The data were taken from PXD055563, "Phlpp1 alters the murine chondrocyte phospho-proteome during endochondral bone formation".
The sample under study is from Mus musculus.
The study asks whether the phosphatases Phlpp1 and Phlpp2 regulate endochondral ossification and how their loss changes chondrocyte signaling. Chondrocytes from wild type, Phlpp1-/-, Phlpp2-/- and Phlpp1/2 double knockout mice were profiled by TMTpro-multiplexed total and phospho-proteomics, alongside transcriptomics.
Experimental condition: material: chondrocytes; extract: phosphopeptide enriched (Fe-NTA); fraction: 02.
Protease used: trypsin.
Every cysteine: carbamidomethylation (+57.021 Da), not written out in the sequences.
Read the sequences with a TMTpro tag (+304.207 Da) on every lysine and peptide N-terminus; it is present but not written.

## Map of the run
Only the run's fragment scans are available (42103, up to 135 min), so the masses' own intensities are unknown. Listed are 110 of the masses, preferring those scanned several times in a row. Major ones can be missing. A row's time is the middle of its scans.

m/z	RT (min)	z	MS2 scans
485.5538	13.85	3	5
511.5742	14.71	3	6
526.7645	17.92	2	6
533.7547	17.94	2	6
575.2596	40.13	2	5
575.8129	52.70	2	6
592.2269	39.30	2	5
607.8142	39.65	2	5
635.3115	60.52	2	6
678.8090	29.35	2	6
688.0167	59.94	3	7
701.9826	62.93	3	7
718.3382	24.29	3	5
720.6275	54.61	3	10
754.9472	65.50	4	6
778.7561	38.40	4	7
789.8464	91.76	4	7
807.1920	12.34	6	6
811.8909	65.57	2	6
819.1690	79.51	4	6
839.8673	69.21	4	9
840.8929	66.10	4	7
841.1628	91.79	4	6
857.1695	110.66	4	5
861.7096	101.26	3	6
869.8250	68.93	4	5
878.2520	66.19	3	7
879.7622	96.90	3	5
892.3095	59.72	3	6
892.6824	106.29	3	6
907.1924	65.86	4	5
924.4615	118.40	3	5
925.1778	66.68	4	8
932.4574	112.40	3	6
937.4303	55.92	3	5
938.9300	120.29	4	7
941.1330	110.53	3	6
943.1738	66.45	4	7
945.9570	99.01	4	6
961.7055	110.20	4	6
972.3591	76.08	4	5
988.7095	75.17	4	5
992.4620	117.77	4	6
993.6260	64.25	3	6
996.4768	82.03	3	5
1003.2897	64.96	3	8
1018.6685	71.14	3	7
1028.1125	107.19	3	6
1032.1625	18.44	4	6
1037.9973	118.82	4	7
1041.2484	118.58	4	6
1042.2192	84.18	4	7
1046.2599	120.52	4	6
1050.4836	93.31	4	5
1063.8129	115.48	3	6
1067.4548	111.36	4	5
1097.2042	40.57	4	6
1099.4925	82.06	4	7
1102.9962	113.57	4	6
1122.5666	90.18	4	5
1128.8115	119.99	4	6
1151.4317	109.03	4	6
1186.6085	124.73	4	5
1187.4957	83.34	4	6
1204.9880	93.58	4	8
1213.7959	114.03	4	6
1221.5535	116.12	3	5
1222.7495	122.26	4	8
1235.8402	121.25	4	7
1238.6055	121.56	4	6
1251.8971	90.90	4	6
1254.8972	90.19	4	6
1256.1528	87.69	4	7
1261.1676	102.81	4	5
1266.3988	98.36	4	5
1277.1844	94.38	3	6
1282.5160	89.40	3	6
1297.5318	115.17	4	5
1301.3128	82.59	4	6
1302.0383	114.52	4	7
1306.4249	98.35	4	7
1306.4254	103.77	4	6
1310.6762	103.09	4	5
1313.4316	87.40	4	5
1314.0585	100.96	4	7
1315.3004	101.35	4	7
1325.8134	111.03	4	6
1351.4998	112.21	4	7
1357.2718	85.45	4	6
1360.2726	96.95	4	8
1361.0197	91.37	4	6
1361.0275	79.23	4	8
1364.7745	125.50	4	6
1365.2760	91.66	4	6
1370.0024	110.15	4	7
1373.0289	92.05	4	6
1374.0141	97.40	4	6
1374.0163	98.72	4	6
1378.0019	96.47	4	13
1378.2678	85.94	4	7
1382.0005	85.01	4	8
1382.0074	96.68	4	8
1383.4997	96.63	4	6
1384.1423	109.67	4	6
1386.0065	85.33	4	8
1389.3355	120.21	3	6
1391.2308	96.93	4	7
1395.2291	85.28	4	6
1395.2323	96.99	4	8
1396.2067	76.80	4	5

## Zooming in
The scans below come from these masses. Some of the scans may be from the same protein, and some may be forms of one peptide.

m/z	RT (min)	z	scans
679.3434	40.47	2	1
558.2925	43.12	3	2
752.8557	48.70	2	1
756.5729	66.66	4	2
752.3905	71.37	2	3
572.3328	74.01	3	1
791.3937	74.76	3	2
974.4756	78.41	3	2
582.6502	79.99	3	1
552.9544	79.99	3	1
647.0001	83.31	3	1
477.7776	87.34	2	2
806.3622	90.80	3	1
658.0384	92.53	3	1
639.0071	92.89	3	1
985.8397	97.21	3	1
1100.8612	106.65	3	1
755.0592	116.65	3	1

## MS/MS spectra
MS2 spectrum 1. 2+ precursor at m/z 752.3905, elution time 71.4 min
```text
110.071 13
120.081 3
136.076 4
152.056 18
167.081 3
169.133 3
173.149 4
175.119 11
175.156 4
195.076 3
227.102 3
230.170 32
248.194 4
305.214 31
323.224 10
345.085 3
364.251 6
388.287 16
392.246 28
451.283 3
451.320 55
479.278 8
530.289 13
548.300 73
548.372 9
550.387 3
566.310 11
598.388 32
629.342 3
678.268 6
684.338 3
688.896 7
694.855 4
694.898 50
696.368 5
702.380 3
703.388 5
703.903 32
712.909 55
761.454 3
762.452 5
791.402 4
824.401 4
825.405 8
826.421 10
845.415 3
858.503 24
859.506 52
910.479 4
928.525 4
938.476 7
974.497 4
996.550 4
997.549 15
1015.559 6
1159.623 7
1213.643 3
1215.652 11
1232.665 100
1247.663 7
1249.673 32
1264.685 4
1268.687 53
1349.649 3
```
Fragment ions: 548.300 (b3-H3PO4); 451.320 (y1); 598.388 (y2); 305.214 (tag ion); 392.246 (b1); 858.503 (y4); 479.278 (b2); 364.251 (a1); 136.076 (imm(Y)); 120.081 (imm(F)); 451.283 (a2); 761.454 (y3)
Candidate: SSS[+79.9663]PYFK - very likely, 95%

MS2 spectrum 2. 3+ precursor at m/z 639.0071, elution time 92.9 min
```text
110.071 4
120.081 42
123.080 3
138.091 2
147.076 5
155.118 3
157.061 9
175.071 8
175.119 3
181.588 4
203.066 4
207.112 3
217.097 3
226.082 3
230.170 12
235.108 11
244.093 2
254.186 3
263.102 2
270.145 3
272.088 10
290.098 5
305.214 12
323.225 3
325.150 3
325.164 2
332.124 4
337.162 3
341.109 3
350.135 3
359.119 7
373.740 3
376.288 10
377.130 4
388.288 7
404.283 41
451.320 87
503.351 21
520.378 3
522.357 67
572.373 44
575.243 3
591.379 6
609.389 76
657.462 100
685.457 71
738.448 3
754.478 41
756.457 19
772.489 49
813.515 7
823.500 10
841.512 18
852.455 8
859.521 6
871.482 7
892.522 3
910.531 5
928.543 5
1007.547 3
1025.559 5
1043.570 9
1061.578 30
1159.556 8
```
Fragment ions: 451.320 (y1); 609.389 (y3); 685.457 (b4-H3PO4); 522.357 (y2); 772.489 (b5-H3PO4); 572.373 (b3-H3PO4); 120.081 (imm(F)); 404.283 (b1); 1061.578 (b8-H3PO4); 503.351 (b2); 756.457 (y4); 305.214 (tag ion); 235.108 (internal FS); 272.088 (internal SSD-H2O); 376.288 (a1); 157.061 (internal SS-H2O); 852.455 (b5-H2O); 1159.556 (b8); 175.071 (internal SS); 871.482 (y5); 859.521 (b6-H3PO4); 591.379 (y3-H2O); 147.076 (internal SS-CO); 290.098 (internal SSD); 377.130 (internal SSSD); 332.124 (internal SDF-H2O); 203.066 (internal SD); 207.112 (internal FS-CO); 217.097 (internal FS-H2O); 738.448 (y4-H2O); 350.135 (internal SDF); 263.102 (internal DF)
Candidate: VVS[+79.9663]ISSSDFSAK - near certain, 99%

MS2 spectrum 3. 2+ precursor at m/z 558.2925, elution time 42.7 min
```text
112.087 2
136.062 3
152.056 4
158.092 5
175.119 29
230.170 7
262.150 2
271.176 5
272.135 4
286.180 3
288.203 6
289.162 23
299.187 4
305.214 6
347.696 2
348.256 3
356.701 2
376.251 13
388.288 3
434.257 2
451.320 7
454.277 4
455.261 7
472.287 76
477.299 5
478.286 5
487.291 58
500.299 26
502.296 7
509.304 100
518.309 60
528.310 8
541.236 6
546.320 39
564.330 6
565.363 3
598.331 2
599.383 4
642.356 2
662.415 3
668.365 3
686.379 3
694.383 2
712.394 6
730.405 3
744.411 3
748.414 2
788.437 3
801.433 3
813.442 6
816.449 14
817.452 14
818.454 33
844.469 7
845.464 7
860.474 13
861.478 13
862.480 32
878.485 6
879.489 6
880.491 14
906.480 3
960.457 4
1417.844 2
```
Fragment ions: 509.304 (precursor-H3PO4²⁺); 472.287 (y4); 546.320 (b3-H3PO4); 175.119 (y1); 376.251 (b1); 455.261 (y4-NH3); 305.214 (tag ion); 288.203 (y2); 158.092 (y1-NH3); 271.176 (y2-NH3); 477.299 (b2); 454.277 (y4-H2O); 348.256 (a1); 730.405 (b5-H3PO4); 112.087 (imm(R-NH3)); 642.356 (y6-H3PO4)
Candidate: ATS[+79.9663]PSLR - very likely, 85%; or anything else - long shot, 15%

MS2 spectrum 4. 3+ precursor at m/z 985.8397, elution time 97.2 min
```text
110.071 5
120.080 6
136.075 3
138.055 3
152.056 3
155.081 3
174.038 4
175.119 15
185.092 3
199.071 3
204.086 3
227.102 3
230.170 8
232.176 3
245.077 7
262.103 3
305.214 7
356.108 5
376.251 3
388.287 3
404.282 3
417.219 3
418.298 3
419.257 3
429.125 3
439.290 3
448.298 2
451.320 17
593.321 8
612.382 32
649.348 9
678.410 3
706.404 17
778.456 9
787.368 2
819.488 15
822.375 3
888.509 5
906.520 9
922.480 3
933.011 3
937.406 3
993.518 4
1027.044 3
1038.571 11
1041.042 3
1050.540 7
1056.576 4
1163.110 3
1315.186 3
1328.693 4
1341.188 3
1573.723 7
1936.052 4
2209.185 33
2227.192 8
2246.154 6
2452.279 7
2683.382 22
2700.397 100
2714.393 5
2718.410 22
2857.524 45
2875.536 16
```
Fragment ions: 2209.185 (y21-H3PO4); 612.382 (y6); 175.119 (y1); 1038.571 (y10-H3PO4); 778.456 (y8-H3PO4); 649.348 (b4); 2452.279 (y24-H3PO4); 305.214 (tag ion); 1050.540 (b9); 120.080 (imm(F)); 2246.154 (b19-H3PO4); 993.518 (b8); 1936.052 (y18-H3PO4); 136.075 (imm(Y)); 933.011 (y17-H3PO4²⁺); 922.480 (b7)
Candidate: TGADTTAAGPLFQQRPYPS[+79.9663]PGAVLR - very likely, 90%

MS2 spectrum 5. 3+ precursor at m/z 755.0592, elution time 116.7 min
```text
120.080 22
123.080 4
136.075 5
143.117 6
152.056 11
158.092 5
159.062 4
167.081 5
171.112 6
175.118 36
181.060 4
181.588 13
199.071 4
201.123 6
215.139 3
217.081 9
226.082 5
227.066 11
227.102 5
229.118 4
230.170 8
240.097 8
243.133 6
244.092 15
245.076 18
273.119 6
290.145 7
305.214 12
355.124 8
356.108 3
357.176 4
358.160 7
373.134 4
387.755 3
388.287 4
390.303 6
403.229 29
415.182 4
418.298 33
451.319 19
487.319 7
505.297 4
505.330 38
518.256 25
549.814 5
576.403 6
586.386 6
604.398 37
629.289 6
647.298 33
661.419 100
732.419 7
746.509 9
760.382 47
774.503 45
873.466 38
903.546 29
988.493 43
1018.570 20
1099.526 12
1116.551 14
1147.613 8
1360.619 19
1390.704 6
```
Fragment ions: 661.419 (b4); 760.382 (y6); 774.503 (b5); 988.493 (y8); 505.330 (b2); 873.466 (y7); 604.398 (b3); 175.118 (y1); 647.298 (y5); 418.298 (b1); 403.229 (y3); 903.546 (b6); 518.256 (y4); 1018.570 (b7); 1360.619 (y11); 245.076 (internal ED); 244.092 (internal QD); 1116.551 (y9); 305.214 (tag ion); 1099.526 (y9-NH3); 227.066 (internal ED-H2O); 746.509 (a5); 217.081 (internal ED-CO); 355.124 (internal DEQ-H2O); 1147.613 (b8); 358.160 (internal LED); 487.319 (b2-H2O); 290.145 (y2); 1390.704 (b10); 390.303 (a1); 273.119 (y2-NH3); 586.386 (b3-H2O); 629.289 (y5-H2O); 143.117 (internal GL-CO); 576.403 (a3); 243.133 (internal LE); 171.112 (internal GL); 201.123 (internal DL-CO); 158.092 (y1-NH3); 357.176 (internal QDL); 229.118 (internal DL); 415.182 (internal GLED); 373.134 (internal DEQ); 215.139 (internal LE-CO)
Candidate: LSVGLEDEQDLLEDLDR - near certain, 99%

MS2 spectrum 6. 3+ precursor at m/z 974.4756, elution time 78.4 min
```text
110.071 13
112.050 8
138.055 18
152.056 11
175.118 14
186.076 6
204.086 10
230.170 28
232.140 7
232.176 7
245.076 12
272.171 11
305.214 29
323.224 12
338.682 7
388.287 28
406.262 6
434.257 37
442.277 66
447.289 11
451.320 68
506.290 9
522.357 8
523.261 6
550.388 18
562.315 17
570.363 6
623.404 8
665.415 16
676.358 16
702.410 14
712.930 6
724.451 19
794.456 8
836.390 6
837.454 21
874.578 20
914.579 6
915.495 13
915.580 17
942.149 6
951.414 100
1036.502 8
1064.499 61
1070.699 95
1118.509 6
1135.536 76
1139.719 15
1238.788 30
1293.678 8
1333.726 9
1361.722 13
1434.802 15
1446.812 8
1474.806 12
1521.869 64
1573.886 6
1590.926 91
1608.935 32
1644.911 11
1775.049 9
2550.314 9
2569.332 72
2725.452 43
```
Fragment ions: 951.414 (b5); 1070.699 (y7); 1135.536 (b7); 442.277 (y4); 1064.499 (b6); 434.257 (b1); 1238.788 (y9-H3PO4); 305.214 (tag ion); 874.578 (y5); 562.315 (b2); 676.358 (b3); 1139.719 (y8-H3PO4); 175.118 (y1); 1036.502 (a6); 232.140 (y2); 1118.509 (b7-NH3); 836.390 (b4); 406.262 (a1); 712.930 (y11-H3PO4²⁺); 570.363 (y8-H3PO4²⁺)
Candidate: EQNCDLAPS[+79.9663]GEVS[+79.9663]PVKPLGR - near certain, 99%

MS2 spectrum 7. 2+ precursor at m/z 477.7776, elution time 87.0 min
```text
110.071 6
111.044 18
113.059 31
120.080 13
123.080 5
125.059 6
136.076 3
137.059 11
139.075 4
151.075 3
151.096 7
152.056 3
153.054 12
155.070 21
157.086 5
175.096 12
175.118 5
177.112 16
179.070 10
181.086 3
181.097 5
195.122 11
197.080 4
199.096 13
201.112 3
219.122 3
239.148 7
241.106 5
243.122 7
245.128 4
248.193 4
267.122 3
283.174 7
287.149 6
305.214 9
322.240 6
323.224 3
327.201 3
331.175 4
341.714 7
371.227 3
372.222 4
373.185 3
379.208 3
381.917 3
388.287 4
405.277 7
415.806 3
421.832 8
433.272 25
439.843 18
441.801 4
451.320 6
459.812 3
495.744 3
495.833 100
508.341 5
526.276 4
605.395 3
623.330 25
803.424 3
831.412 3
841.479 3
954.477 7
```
Fragment ions: nothing assigned
Candidate: no peptide assigned

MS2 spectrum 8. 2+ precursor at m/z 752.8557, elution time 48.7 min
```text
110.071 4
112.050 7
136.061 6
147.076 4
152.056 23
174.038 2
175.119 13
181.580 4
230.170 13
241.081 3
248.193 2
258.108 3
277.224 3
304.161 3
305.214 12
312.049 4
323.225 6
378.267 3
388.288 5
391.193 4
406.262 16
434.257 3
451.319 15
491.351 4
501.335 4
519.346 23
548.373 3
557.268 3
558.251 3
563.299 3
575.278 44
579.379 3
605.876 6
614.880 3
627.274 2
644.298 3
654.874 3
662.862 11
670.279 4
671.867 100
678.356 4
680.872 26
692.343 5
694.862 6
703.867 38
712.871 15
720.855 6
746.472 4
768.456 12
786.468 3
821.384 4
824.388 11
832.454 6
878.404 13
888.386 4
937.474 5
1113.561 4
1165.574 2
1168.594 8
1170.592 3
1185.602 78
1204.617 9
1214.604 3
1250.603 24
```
Fragment ions: 575.278 (y5); 703.867 (precursor-H3PO4²⁺); 519.346 (b2); 406.262 (b1); 175.119 (y1); 305.214 (tag ion); 720.855 (precursor-CH4SO²⁺); 832.454 (b5-H3PO4); 888.386 (y8-H3PO4); 491.351 (a2); 501.335 (b2-H2O); 391.193 (y3); 378.267 (a1); 557.268 (y5-H2O); 304.161 (y2); 558.251 (y5-NH3); 644.298 (y6-H3PO4)
Candidate: TLPM[+15.9949]S[+79.9663]PSSER - near certain, 99%

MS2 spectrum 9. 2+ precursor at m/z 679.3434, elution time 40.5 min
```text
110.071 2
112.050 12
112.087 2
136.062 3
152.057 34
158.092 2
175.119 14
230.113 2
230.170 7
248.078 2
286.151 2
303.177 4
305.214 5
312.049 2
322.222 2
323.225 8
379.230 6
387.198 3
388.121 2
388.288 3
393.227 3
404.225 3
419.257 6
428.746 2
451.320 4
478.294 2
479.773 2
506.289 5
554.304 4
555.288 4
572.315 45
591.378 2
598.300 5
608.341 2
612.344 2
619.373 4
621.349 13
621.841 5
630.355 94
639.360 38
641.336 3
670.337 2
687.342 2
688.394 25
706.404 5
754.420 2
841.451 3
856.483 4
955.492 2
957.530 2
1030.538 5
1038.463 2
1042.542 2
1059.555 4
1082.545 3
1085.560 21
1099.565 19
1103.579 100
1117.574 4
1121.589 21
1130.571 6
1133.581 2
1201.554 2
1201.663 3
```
Fragment ions: 630.355 (precursor-H3PO4²⁺); 572.315 (y5); 688.394 (b4-H3PO4); 175.119 (y1); 419.257 (b1); 305.214 (tag ion); 506.289 (b2); 303.177 (y2); 554.304 (y5-H2O); 856.483 (b6-H3PO4); 555.288 (y5-NH3); 619.373 (b3); 404.225 (y3); 641.336 (y6-H3PO4); 841.451 (y8-H3PO4); 387.198 (y3-NH3); 286.151 (y2-NH3); 591.378 (a3); 670.337 (precursor-H2O²⁺); 478.294 (a2); 957.530 (b7-H3PO4); 754.420 (y7-H3PO4); 112.087 (imm(R-NH3)); 158.092 (y1-NH3)
Candidate: NSLS[+79.9663]PATQR - near certain, 99%

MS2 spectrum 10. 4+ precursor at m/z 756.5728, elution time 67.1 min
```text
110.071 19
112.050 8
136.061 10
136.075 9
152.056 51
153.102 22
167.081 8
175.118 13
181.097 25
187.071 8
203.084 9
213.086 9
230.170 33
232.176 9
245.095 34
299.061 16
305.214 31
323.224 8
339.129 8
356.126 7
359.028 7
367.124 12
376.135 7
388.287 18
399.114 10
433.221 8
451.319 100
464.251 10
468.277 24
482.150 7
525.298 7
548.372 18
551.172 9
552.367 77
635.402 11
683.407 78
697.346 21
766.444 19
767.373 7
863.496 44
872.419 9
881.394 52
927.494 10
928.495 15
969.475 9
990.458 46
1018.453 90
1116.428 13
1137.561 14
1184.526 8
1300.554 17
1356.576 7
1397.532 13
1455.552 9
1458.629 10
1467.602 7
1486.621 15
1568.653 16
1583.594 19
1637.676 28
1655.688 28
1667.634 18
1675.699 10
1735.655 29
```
Fragment ions: 451.319 (y1); 1018.453 (b7-H3PO4); 683.407 (y3); 552.367 (y2); 881.394 (b6-H3PO4); 863.496 (y5-CH4SO); 245.095 (internal PM[+15.9949]); 305.214 (tag ion); 468.277 (b1); 697.346 (b4); 1583.594 (b12-H3PO4); 110.071 (imm(H)); 766.444 (y4-CH4SO); 1116.428 (b7); 1397.532 (b10-H3PO4); 464.251 (y5²⁺); 927.494 (y5); 136.075 (imm(Y)); 187.071 (internal GE); 376.135 (internal PM[+15.9949]M); 525.298 (b2)
Candidate: YGGDS[+79.9663]DHPS[+79.9663]DGETSVQPM[+15.9949]MTK - likely, 80%; or YGGDS[+79.9663]DHPSDGETS[+79.9663]VQPM[+15.9949]MTK - long shot, 10%
Localization is not certain.

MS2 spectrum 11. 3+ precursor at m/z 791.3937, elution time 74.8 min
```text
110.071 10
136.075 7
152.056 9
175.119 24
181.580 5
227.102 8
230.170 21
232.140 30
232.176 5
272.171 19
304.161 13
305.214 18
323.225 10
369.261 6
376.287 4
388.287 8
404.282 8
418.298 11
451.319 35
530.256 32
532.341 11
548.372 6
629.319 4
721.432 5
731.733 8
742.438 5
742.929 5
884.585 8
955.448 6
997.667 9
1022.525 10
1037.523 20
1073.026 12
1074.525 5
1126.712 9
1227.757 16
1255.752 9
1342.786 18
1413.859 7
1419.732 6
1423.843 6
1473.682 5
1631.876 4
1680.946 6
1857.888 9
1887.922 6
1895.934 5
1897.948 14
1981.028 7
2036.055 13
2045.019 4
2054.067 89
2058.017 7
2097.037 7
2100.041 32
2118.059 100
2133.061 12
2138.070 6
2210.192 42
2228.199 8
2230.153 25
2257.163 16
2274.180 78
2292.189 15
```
Fragment ions: 530.256 (y4); 175.119 (y1); 305.214 (tag ion); 1342.786 (b6); 1227.757 (a5); 304.161 (y2); 1255.752 (b5); 1126.712 (b4); 997.667 (b3); 884.585 (b2); 1423.843 (b7-H2O); 369.261 (b1²⁺); 721.432 (b7²⁺)
Candidate: KFLEESVSM[+15.9949]S[+79.9663]PEER - very likely, 85%; or KFLEESVS[+79.9663]M[+15.9949]SPEER - long shot, 10%
Localization is not certain.

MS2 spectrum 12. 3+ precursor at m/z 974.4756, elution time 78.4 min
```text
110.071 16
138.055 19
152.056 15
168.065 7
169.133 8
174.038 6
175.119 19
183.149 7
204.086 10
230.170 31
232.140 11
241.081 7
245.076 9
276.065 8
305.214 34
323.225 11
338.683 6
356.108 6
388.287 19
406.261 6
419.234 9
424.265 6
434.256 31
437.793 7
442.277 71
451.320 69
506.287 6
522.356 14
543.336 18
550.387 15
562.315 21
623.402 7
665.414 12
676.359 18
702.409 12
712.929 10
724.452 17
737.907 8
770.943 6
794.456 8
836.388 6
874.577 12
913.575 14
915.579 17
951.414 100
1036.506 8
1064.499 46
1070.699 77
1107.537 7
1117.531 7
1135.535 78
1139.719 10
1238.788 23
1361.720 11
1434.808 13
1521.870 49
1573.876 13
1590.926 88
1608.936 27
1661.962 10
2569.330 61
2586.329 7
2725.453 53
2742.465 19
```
The same precursor as scan 6 and at about the same time. The peaks in common include scan 6's b5, b6, b7, y1, y2, y4, y5 and y7.
Fragment ions: 951.414 (b5); 1135.535 (b7); 1070.699 (y7); 442.277 (y4); 1064.499 (b6); 305.214 (tag ion); 434.256 (b1); 1238.788 (y9-H3PO4); 562.315 (b2); 175.119 (y1); 676.359 (b3); 874.577 (y5); 232.140 (y2); 712.929 (y11-H3PO4²⁺); 1139.719 (y8-H3PO4); 1036.506 (a6); 276.065 (internal CD); 437.793 (y5²⁺); 1107.537 (a7); 1117.531 (b7-H2O); 406.261 (a1); 424.265 (y4-H2O); 836.388 (b4)
Candidate: EQNCDLAPS[+79.9663]GEVS[+79.9663]PVKPLGR - near certain, 99%

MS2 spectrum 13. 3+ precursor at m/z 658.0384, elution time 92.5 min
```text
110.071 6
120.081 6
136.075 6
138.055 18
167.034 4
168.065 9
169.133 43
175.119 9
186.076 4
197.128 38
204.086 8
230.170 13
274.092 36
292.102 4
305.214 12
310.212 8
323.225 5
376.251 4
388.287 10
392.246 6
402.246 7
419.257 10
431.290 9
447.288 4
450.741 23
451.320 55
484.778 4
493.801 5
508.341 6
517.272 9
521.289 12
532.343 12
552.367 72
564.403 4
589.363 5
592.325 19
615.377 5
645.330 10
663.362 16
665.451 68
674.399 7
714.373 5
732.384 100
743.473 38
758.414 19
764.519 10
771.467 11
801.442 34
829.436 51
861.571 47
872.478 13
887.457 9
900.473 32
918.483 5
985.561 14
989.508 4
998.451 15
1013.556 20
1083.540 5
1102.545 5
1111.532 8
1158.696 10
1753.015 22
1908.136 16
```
Fragment ions: 732.384 (b5-H3PO4); 552.367 (y2); 665.451 (y3); 451.320 (y1); 829.436 (b6-H3PO4); 861.571 (y5); 169.133 (internal PV-CO); 197.128 (internal PV); 900.473 (b7-H3PO4); 1013.556 (b8-H3PO4); 592.325 (b3); 663.362 (b4); 998.451 (b7); 521.289 (b2); 305.214 (tag ion); 764.519 (y4); 431.290 (y5²⁺); 1111.532 (b8); 310.212 (internal LPV); 392.246 (b1); 1083.540 (a8)
Candidate: SEAAS[+79.9663]PALPVITK - near certain, 99%

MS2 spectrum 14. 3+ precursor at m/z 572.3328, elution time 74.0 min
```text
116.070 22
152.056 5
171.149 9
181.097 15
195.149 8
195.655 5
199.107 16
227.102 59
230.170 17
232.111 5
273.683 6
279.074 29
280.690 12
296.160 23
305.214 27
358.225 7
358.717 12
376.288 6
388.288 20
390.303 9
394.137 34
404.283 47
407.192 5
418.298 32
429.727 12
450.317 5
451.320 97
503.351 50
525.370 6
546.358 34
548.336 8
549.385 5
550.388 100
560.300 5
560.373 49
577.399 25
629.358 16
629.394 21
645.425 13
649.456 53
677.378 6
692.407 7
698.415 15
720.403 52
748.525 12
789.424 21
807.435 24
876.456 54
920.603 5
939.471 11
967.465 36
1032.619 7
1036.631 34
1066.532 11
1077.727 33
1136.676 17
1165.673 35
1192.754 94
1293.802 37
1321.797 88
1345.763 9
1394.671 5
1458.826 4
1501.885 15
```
Fragment ions: 550.388 (y2); 451.320 (y1); 649.456 (y3); 720.403 (b4); 503.351 (b2); 560.373 (b3); 404.283 (b1); 967.465 (b6); 305.214 (tag ion); 807.435 (b5); 789.424 (b5-H2O); 748.525 (y4); 1066.532 (b7); 939.471 (a6); 692.407 (a4); 376.288 (a1)
Candidate: VVGCSCVVVK - near certain, 99%

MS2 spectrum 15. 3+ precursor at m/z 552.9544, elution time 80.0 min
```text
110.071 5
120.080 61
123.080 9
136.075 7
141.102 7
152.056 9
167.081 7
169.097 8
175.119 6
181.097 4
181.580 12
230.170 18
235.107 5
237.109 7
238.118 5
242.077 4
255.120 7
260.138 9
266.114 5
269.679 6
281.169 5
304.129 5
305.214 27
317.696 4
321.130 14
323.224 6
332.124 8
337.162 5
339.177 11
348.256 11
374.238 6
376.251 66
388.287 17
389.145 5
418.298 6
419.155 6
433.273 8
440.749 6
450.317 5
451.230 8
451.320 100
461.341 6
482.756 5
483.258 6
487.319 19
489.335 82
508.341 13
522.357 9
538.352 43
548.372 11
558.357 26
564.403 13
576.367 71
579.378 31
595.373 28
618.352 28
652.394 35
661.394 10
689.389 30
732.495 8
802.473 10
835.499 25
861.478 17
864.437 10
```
Fragment ions: 451.320 (y1); 489.335 (b2); 576.367 (b3); 376.251 (b1); 120.080 (imm(F)); 538.352 (y2); 652.394 (y4); 595.373 (y3); 305.214 (tag ion); 558.357 (b3-H2O); 548.372 (a3); 348.256 (a1); 461.341 (a2); 269.679 (y2²⁺); 235.107 (internal SF); 317.696 (y4-H2O²⁺)
Candidate: ALSFS[+79.9663]DGGSK - very likely, 95%

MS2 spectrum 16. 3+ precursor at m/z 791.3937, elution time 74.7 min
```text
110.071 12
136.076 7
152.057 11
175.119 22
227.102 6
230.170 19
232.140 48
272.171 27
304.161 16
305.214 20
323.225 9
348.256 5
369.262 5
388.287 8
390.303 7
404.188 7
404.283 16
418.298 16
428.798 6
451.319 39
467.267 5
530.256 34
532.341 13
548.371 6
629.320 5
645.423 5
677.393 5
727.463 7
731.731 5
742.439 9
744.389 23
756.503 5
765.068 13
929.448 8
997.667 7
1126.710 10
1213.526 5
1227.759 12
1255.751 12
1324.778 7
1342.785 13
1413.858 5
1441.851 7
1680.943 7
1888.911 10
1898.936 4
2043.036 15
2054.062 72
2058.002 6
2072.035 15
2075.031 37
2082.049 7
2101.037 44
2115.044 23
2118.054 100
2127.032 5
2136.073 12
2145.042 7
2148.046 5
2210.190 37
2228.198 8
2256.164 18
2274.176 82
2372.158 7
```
Same precursor as scan 11 and at about the same time. Recurring here: that scan's b1²⁺, b3, b4, b5, b6, y1, y2 and y4.
Fragment ions: 530.256 (y4); 175.119 (y1); 305.214 (tag ion); 304.161 (y2); 1342.785 (b6); 1255.751 (b5); 1227.759 (a5); 1126.710 (b4); 1441.851 (b7); 1324.778 (b6-H2O); 997.667 (b3); 2372.158 (precursor); 369.262 (b1²⁺); 1413.858 (a7)
Candidate: KFLEESVSM[+15.9949]S[+79.9663]PEER - likely, 70%; or KFLEESVS[+79.9663]M[+15.9949]SPEER - long shot, 20%
Localization is not certain.

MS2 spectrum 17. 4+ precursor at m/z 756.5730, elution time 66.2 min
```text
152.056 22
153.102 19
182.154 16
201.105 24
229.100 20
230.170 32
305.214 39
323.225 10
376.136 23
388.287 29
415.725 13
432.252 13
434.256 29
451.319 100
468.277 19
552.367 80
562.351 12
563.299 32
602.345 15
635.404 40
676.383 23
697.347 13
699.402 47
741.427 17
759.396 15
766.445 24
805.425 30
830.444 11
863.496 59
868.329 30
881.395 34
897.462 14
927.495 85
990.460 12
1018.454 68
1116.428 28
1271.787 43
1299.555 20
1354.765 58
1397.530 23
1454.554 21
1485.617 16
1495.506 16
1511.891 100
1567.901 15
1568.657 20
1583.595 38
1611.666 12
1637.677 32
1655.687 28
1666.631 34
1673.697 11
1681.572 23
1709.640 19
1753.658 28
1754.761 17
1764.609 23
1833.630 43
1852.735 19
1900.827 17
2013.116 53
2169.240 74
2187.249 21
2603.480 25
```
Fragment ions: 451.319 (y1); 927.495 (y5); 552.367 (y2); 1018.454 (b7-H3PO4); 863.496 (y5-CH4SO); 699.402 (y3); 635.404 (y3-CH4SO); 305.214 (tag ion); 1583.595 (b12-H3PO4); 881.395 (b6-H3PO4); 1116.428 (b7); 766.445 (y4-CH4SO); 1681.572 (b12); 376.136 (internal PMM[+15.9949]); 1764.609 (b13-H2O); 1397.530 (b10-H3PO4); 1454.554 (b11-H3PO4); 468.277 (b1); 1495.506 (b10); 415.725 (y4²⁺); 697.347 (b4); 830.444 (y4)
Candidate: YGGDS[+79.9663]DHPS[+79.9663]DGETSVQPMM[+15.9949]TK - very likely, 95%

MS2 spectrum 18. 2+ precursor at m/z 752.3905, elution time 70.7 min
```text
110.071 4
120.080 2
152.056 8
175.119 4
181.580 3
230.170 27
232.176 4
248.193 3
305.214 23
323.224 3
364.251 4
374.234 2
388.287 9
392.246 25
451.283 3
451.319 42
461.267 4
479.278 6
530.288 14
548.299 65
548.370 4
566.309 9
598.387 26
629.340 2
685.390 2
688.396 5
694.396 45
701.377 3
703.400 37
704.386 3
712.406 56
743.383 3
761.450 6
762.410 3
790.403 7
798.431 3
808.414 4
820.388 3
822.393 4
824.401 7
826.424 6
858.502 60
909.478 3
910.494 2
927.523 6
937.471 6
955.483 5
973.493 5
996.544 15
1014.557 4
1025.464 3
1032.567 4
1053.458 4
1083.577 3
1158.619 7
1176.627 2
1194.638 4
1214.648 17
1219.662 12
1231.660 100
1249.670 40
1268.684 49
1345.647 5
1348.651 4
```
Same precursor as scan 1. The peaks in common include that scan's b1, b2, y1, y2, y3 and y4.
Fragment ions: 548.299 (b3-H3PO4); 858.502 (y4); 451.319 (y1); 703.400 (precursor-H3PO4²⁺); 598.387 (y2); 392.246 (b1); 305.214 (tag ion); 479.278 (b2); 927.523 (y5-H3PO4); 761.450 (y3); 955.483 (b6-H3PO4); 364.251 (a1); 1014.557 (y6-H3PO4); 808.414 (b5-H3PO4); 461.267 (b2-H2O); 1053.458 (b6); 743.383 (precursor-H2O²⁺); 451.283 (a2); 1025.464 (a6); 120.080 (imm(F))
Candidate: SSS[+79.9663]PYFK - near certain, 99%

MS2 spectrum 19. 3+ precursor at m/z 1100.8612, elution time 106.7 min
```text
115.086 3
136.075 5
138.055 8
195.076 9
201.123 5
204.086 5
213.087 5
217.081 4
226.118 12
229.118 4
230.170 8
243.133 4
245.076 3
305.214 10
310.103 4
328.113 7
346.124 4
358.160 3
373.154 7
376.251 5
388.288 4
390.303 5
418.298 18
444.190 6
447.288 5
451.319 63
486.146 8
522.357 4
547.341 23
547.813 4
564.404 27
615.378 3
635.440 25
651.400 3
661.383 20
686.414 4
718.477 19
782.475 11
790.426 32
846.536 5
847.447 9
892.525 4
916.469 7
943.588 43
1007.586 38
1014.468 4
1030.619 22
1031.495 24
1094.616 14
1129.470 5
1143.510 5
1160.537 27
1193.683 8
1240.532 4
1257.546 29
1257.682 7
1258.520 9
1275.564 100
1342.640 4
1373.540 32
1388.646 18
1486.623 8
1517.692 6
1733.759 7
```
Fragment ions: 1275.564 (b9-H3PO4); 451.319 (y1); 943.588 (y6-CH4SO); 1007.586 (y6); 790.426 (b4); 1373.540 (b9); 1160.537 (b8-H3PO4); 564.404 (y2); 635.440 (y3); 1031.495 (b7-H3PO4); 547.341 (b2); 1030.619 (y7-CH4SO); 661.383 (b3); 718.477 (y4-CH4SO); 1388.646 (b10-H3PO4); 418.298 (b1); 1094.616 (y7); 226.118 (internal PQ); 782.475 (y4); 305.214 (tag ion); 847.447 (b5); 1258.520 (b8); 1486.623 (b10); 1193.683 (y8-CH4SO); 1733.759 (b13-H3PO4); 328.113 (internal ETD-H2O); 1257.682 (y8); 373.154 (internal PQM[+15.9949]); 916.469 (b6-H3PO4); 1517.692 (b11-H3PO4); 444.190 (internal PQM[+15.9949]A); 201.123 (internal DI-CO); 1129.470 (b7); 136.075 (imm(Y)); 390.303 (a1); 846.536 (y5-CH4SO); 346.124 (internal ETD); 243.133 (internal IE); 217.081 (internal TD); 229.118 (internal DI); 547.813 (y7²⁺); 245.076 (internal DE); 358.160 (internal EDI)
Candidate: LENEGS[+79.9663]DEDIETDVLYSPQM[+15.9949]ALK - near certain, 99%

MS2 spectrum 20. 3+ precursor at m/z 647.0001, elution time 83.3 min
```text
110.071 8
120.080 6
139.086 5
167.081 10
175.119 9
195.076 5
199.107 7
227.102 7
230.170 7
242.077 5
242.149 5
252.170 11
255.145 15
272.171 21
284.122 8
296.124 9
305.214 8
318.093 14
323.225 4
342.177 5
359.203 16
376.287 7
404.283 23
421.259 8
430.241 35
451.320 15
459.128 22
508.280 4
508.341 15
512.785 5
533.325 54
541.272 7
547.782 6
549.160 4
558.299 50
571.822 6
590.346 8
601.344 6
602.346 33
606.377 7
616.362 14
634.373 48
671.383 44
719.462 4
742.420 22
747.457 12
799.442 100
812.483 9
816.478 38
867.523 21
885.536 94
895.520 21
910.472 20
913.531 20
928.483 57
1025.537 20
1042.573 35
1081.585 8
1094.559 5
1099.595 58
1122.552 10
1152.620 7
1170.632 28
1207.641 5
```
Fragment ions: 799.442 (y8); 1099.595 (b8-H3PO4); 928.483 (y9); 533.325 (b2); 558.299 (y5); 634.373 (b3); 671.383 (y6); 816.478 (b5-H3PO4); 430.241 (y4); 1042.573 (b7-H3PO4); 1170.632 (b9-H3PO4); 404.283 (b1); 742.420 (y7); 272.171 (y2); 910.472 (y9-H2O); 1025.537 (y10); 913.531 (b6-H3PO4); 359.203 (y3); 255.145 (y2-NH3); 616.362 (b3-H2O); 747.457 (b4); 175.119 (y1); 305.214 (tag ion); 284.122 (internal PEG); 199.107 (internal PE-CO); 606.377 (a3); 376.287 (a1); 541.272 (y5-NH3); 227.102 (internal PE); 547.782 (y11-H3PO4²⁺); 342.177 (y3-NH3); 1207.641 (y12-H3PO4); 242.149 (internal LQ); 1094.559 (y11-H3PO4); 719.462 (a4)
Candidate: VETLS[+79.9663]PEGALQASPR - near certain, 99%

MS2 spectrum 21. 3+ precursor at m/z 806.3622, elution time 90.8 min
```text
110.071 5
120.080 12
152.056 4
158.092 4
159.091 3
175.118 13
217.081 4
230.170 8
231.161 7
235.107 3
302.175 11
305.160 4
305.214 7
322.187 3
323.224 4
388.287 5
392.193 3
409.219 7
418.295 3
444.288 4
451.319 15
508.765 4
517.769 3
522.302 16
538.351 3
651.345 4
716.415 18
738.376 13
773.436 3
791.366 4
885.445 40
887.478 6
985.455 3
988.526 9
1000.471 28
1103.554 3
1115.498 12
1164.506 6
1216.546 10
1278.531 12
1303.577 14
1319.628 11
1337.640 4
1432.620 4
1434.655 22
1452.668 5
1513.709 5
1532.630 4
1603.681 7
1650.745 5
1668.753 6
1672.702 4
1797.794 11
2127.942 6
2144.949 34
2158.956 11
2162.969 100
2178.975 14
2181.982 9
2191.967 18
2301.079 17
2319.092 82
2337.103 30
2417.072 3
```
Fragment ions: 885.445 (y7); 1000.471 (y8); 1434.655 (b10-H3PO4); 716.415 (b3-H3PO4); 522.302 (y4); 1303.577 (y11); 175.118 (y1); 738.376 (y6); 1115.498 (y9); 120.080 (imm(F)); 1797.794 (b13-H3PO4); 1319.628 (b9-H3PO4); 1216.546 (y10); 231.161 (b1²⁺); 1603.681 (y14); 409.219 (y3); 305.214 (tag ion); 887.478 (b5-H3PO4); 1668.753 (b12-H3PO4); 1532.630 (b10); 305.160 (y2-NH3); 1432.620 (y12); 217.081 (internal ES); 651.345 (y5); 158.092 (y1-NH3); 791.366 (b11-H3PO4²⁺); 508.765 (b6-H3PO4²⁺); 1672.702 (y15-H3PO4); 985.455 (b5); 2417.072 (precursor); 392.193 (y3-NH3); 1103.554 (b7-H3PO4); 159.091 (imm(W)); 235.107 (internal FS); 322.187 (y2); 773.436 (b4-H3PO4)
Candidate: RWS[+79.9663]GNESTDDFSELSFR - near certain, 99%

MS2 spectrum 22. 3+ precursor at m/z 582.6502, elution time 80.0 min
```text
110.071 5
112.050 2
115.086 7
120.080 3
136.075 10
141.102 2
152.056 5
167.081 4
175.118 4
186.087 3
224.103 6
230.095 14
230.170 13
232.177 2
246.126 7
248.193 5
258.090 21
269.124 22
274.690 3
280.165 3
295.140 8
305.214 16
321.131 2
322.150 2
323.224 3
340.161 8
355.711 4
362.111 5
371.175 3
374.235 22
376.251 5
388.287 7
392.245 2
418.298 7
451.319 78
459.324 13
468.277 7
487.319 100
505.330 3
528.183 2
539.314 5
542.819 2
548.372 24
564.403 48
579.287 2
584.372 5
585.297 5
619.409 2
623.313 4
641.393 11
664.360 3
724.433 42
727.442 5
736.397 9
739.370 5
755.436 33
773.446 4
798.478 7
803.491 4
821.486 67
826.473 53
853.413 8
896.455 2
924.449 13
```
Fragment ions: 487.319 (b2-H3PO4); 451.319 (y1); 821.486 (y4); 826.473 (b6-H3PO4); 564.403 (y2); 724.433 (y3); 755.436 (b5-H3PO4); 269.124 (internal PGN); 258.090 (internal PC); 305.214 (tag ion); 230.095 (internal PC-CO); 924.449 (b6); 641.393 (b4-H3PO4); 853.413 (b5); 340.161 (internal PGNA); 584.372 (b3-H3PO4); 585.297 (b2); 739.370 (b4); 371.175 (internal PCL); 186.087 (internal NA); 896.455 (a6)
Candidate: S[+79.9663]LPGNAPCLK isolated at M+1 - near certain, 99%

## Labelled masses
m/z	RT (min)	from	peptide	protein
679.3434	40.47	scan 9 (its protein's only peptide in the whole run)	NSLS[+79.9663]PATQR	Lmod1 (rests on one peptide)
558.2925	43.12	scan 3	ATS[+79.9663]PSLR	Uchl3
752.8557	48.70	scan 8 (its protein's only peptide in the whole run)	TLPM[+15.9949]S[+79.9663]PSSER	Zbtb5 (rests on one peptide)
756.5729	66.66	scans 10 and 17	YGGDS[+79.9663]DHPS[+79.9663]DGETSVQPMM[+15.9949]TK	Dgcr8
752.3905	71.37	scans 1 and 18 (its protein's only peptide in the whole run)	SSS[+79.9663]PYFK	Klhl38 (or a close relative) (rests on one peptide)
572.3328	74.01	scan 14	VVGCSCVVVK	Rps12
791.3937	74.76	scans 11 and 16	KFLEESVSM[+15.9949]S[+79.9663]PEER (site uncertain)	Uchl3 (or a close relative)
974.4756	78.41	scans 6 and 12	EQNCDLAPS[+79.9663]GEVS[+79.9663]PVKPLGR	Dgcr8
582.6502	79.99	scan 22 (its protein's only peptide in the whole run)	S[+79.9663]LPGNAPCLK isolated at M+1	Ampd2 (rests on one peptide)
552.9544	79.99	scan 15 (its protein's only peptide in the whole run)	ALSFS[+79.9663]DGGSK	Lzts1 (rests on one peptide)
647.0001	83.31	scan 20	VETLS[+79.9663]PEGALQASPR	Foxc2
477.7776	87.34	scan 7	no label	-
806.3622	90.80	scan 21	RWS[+79.9663]GNESTDDFSELSFR	Lrch4
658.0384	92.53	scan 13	SEAAS[+79.9663]PALPVITK	Foxc2
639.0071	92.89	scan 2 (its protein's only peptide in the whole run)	VVS[+79.9663]ISSSDFSAK	Tasor (rests on one peptide)
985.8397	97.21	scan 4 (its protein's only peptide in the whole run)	TGADTTAAGPLFQQRPYPS[+79.9663]PGAVLR	Pqbp1 (rests on one peptide)
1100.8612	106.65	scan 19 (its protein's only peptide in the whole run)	LENEGS[+79.9663]DEDIETDVLYSPQM[+15.9949]ALK	Oga (rests on one peptide)
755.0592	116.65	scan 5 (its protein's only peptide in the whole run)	LSVGLEDEQDLLEDLDR	Cth (rests on one peptide)

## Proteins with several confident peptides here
- Scans 3, 11 and 16: 2 peptides of Ubiquitin carboxyl-terminal hydrolase (Uchl3, A0A2I3BQ39). These scans cover residues 92-105 and 169-175 of its 265 residues. 1 of the peptides could also come from a close relative.
- Scans 6, 10, 12 and 17: 2 peptides of Microprocessor complex subunit DGCR8 (Dgcr8, Q9EQM6). These scans cover residues 267-287 and 365-384 of its 773 residues.
- Scans 13 and 20: 2 peptides of Forkhead box protein C2 (Foxc2, Q61850). These scans cover residues 214-241 of its 494 residues.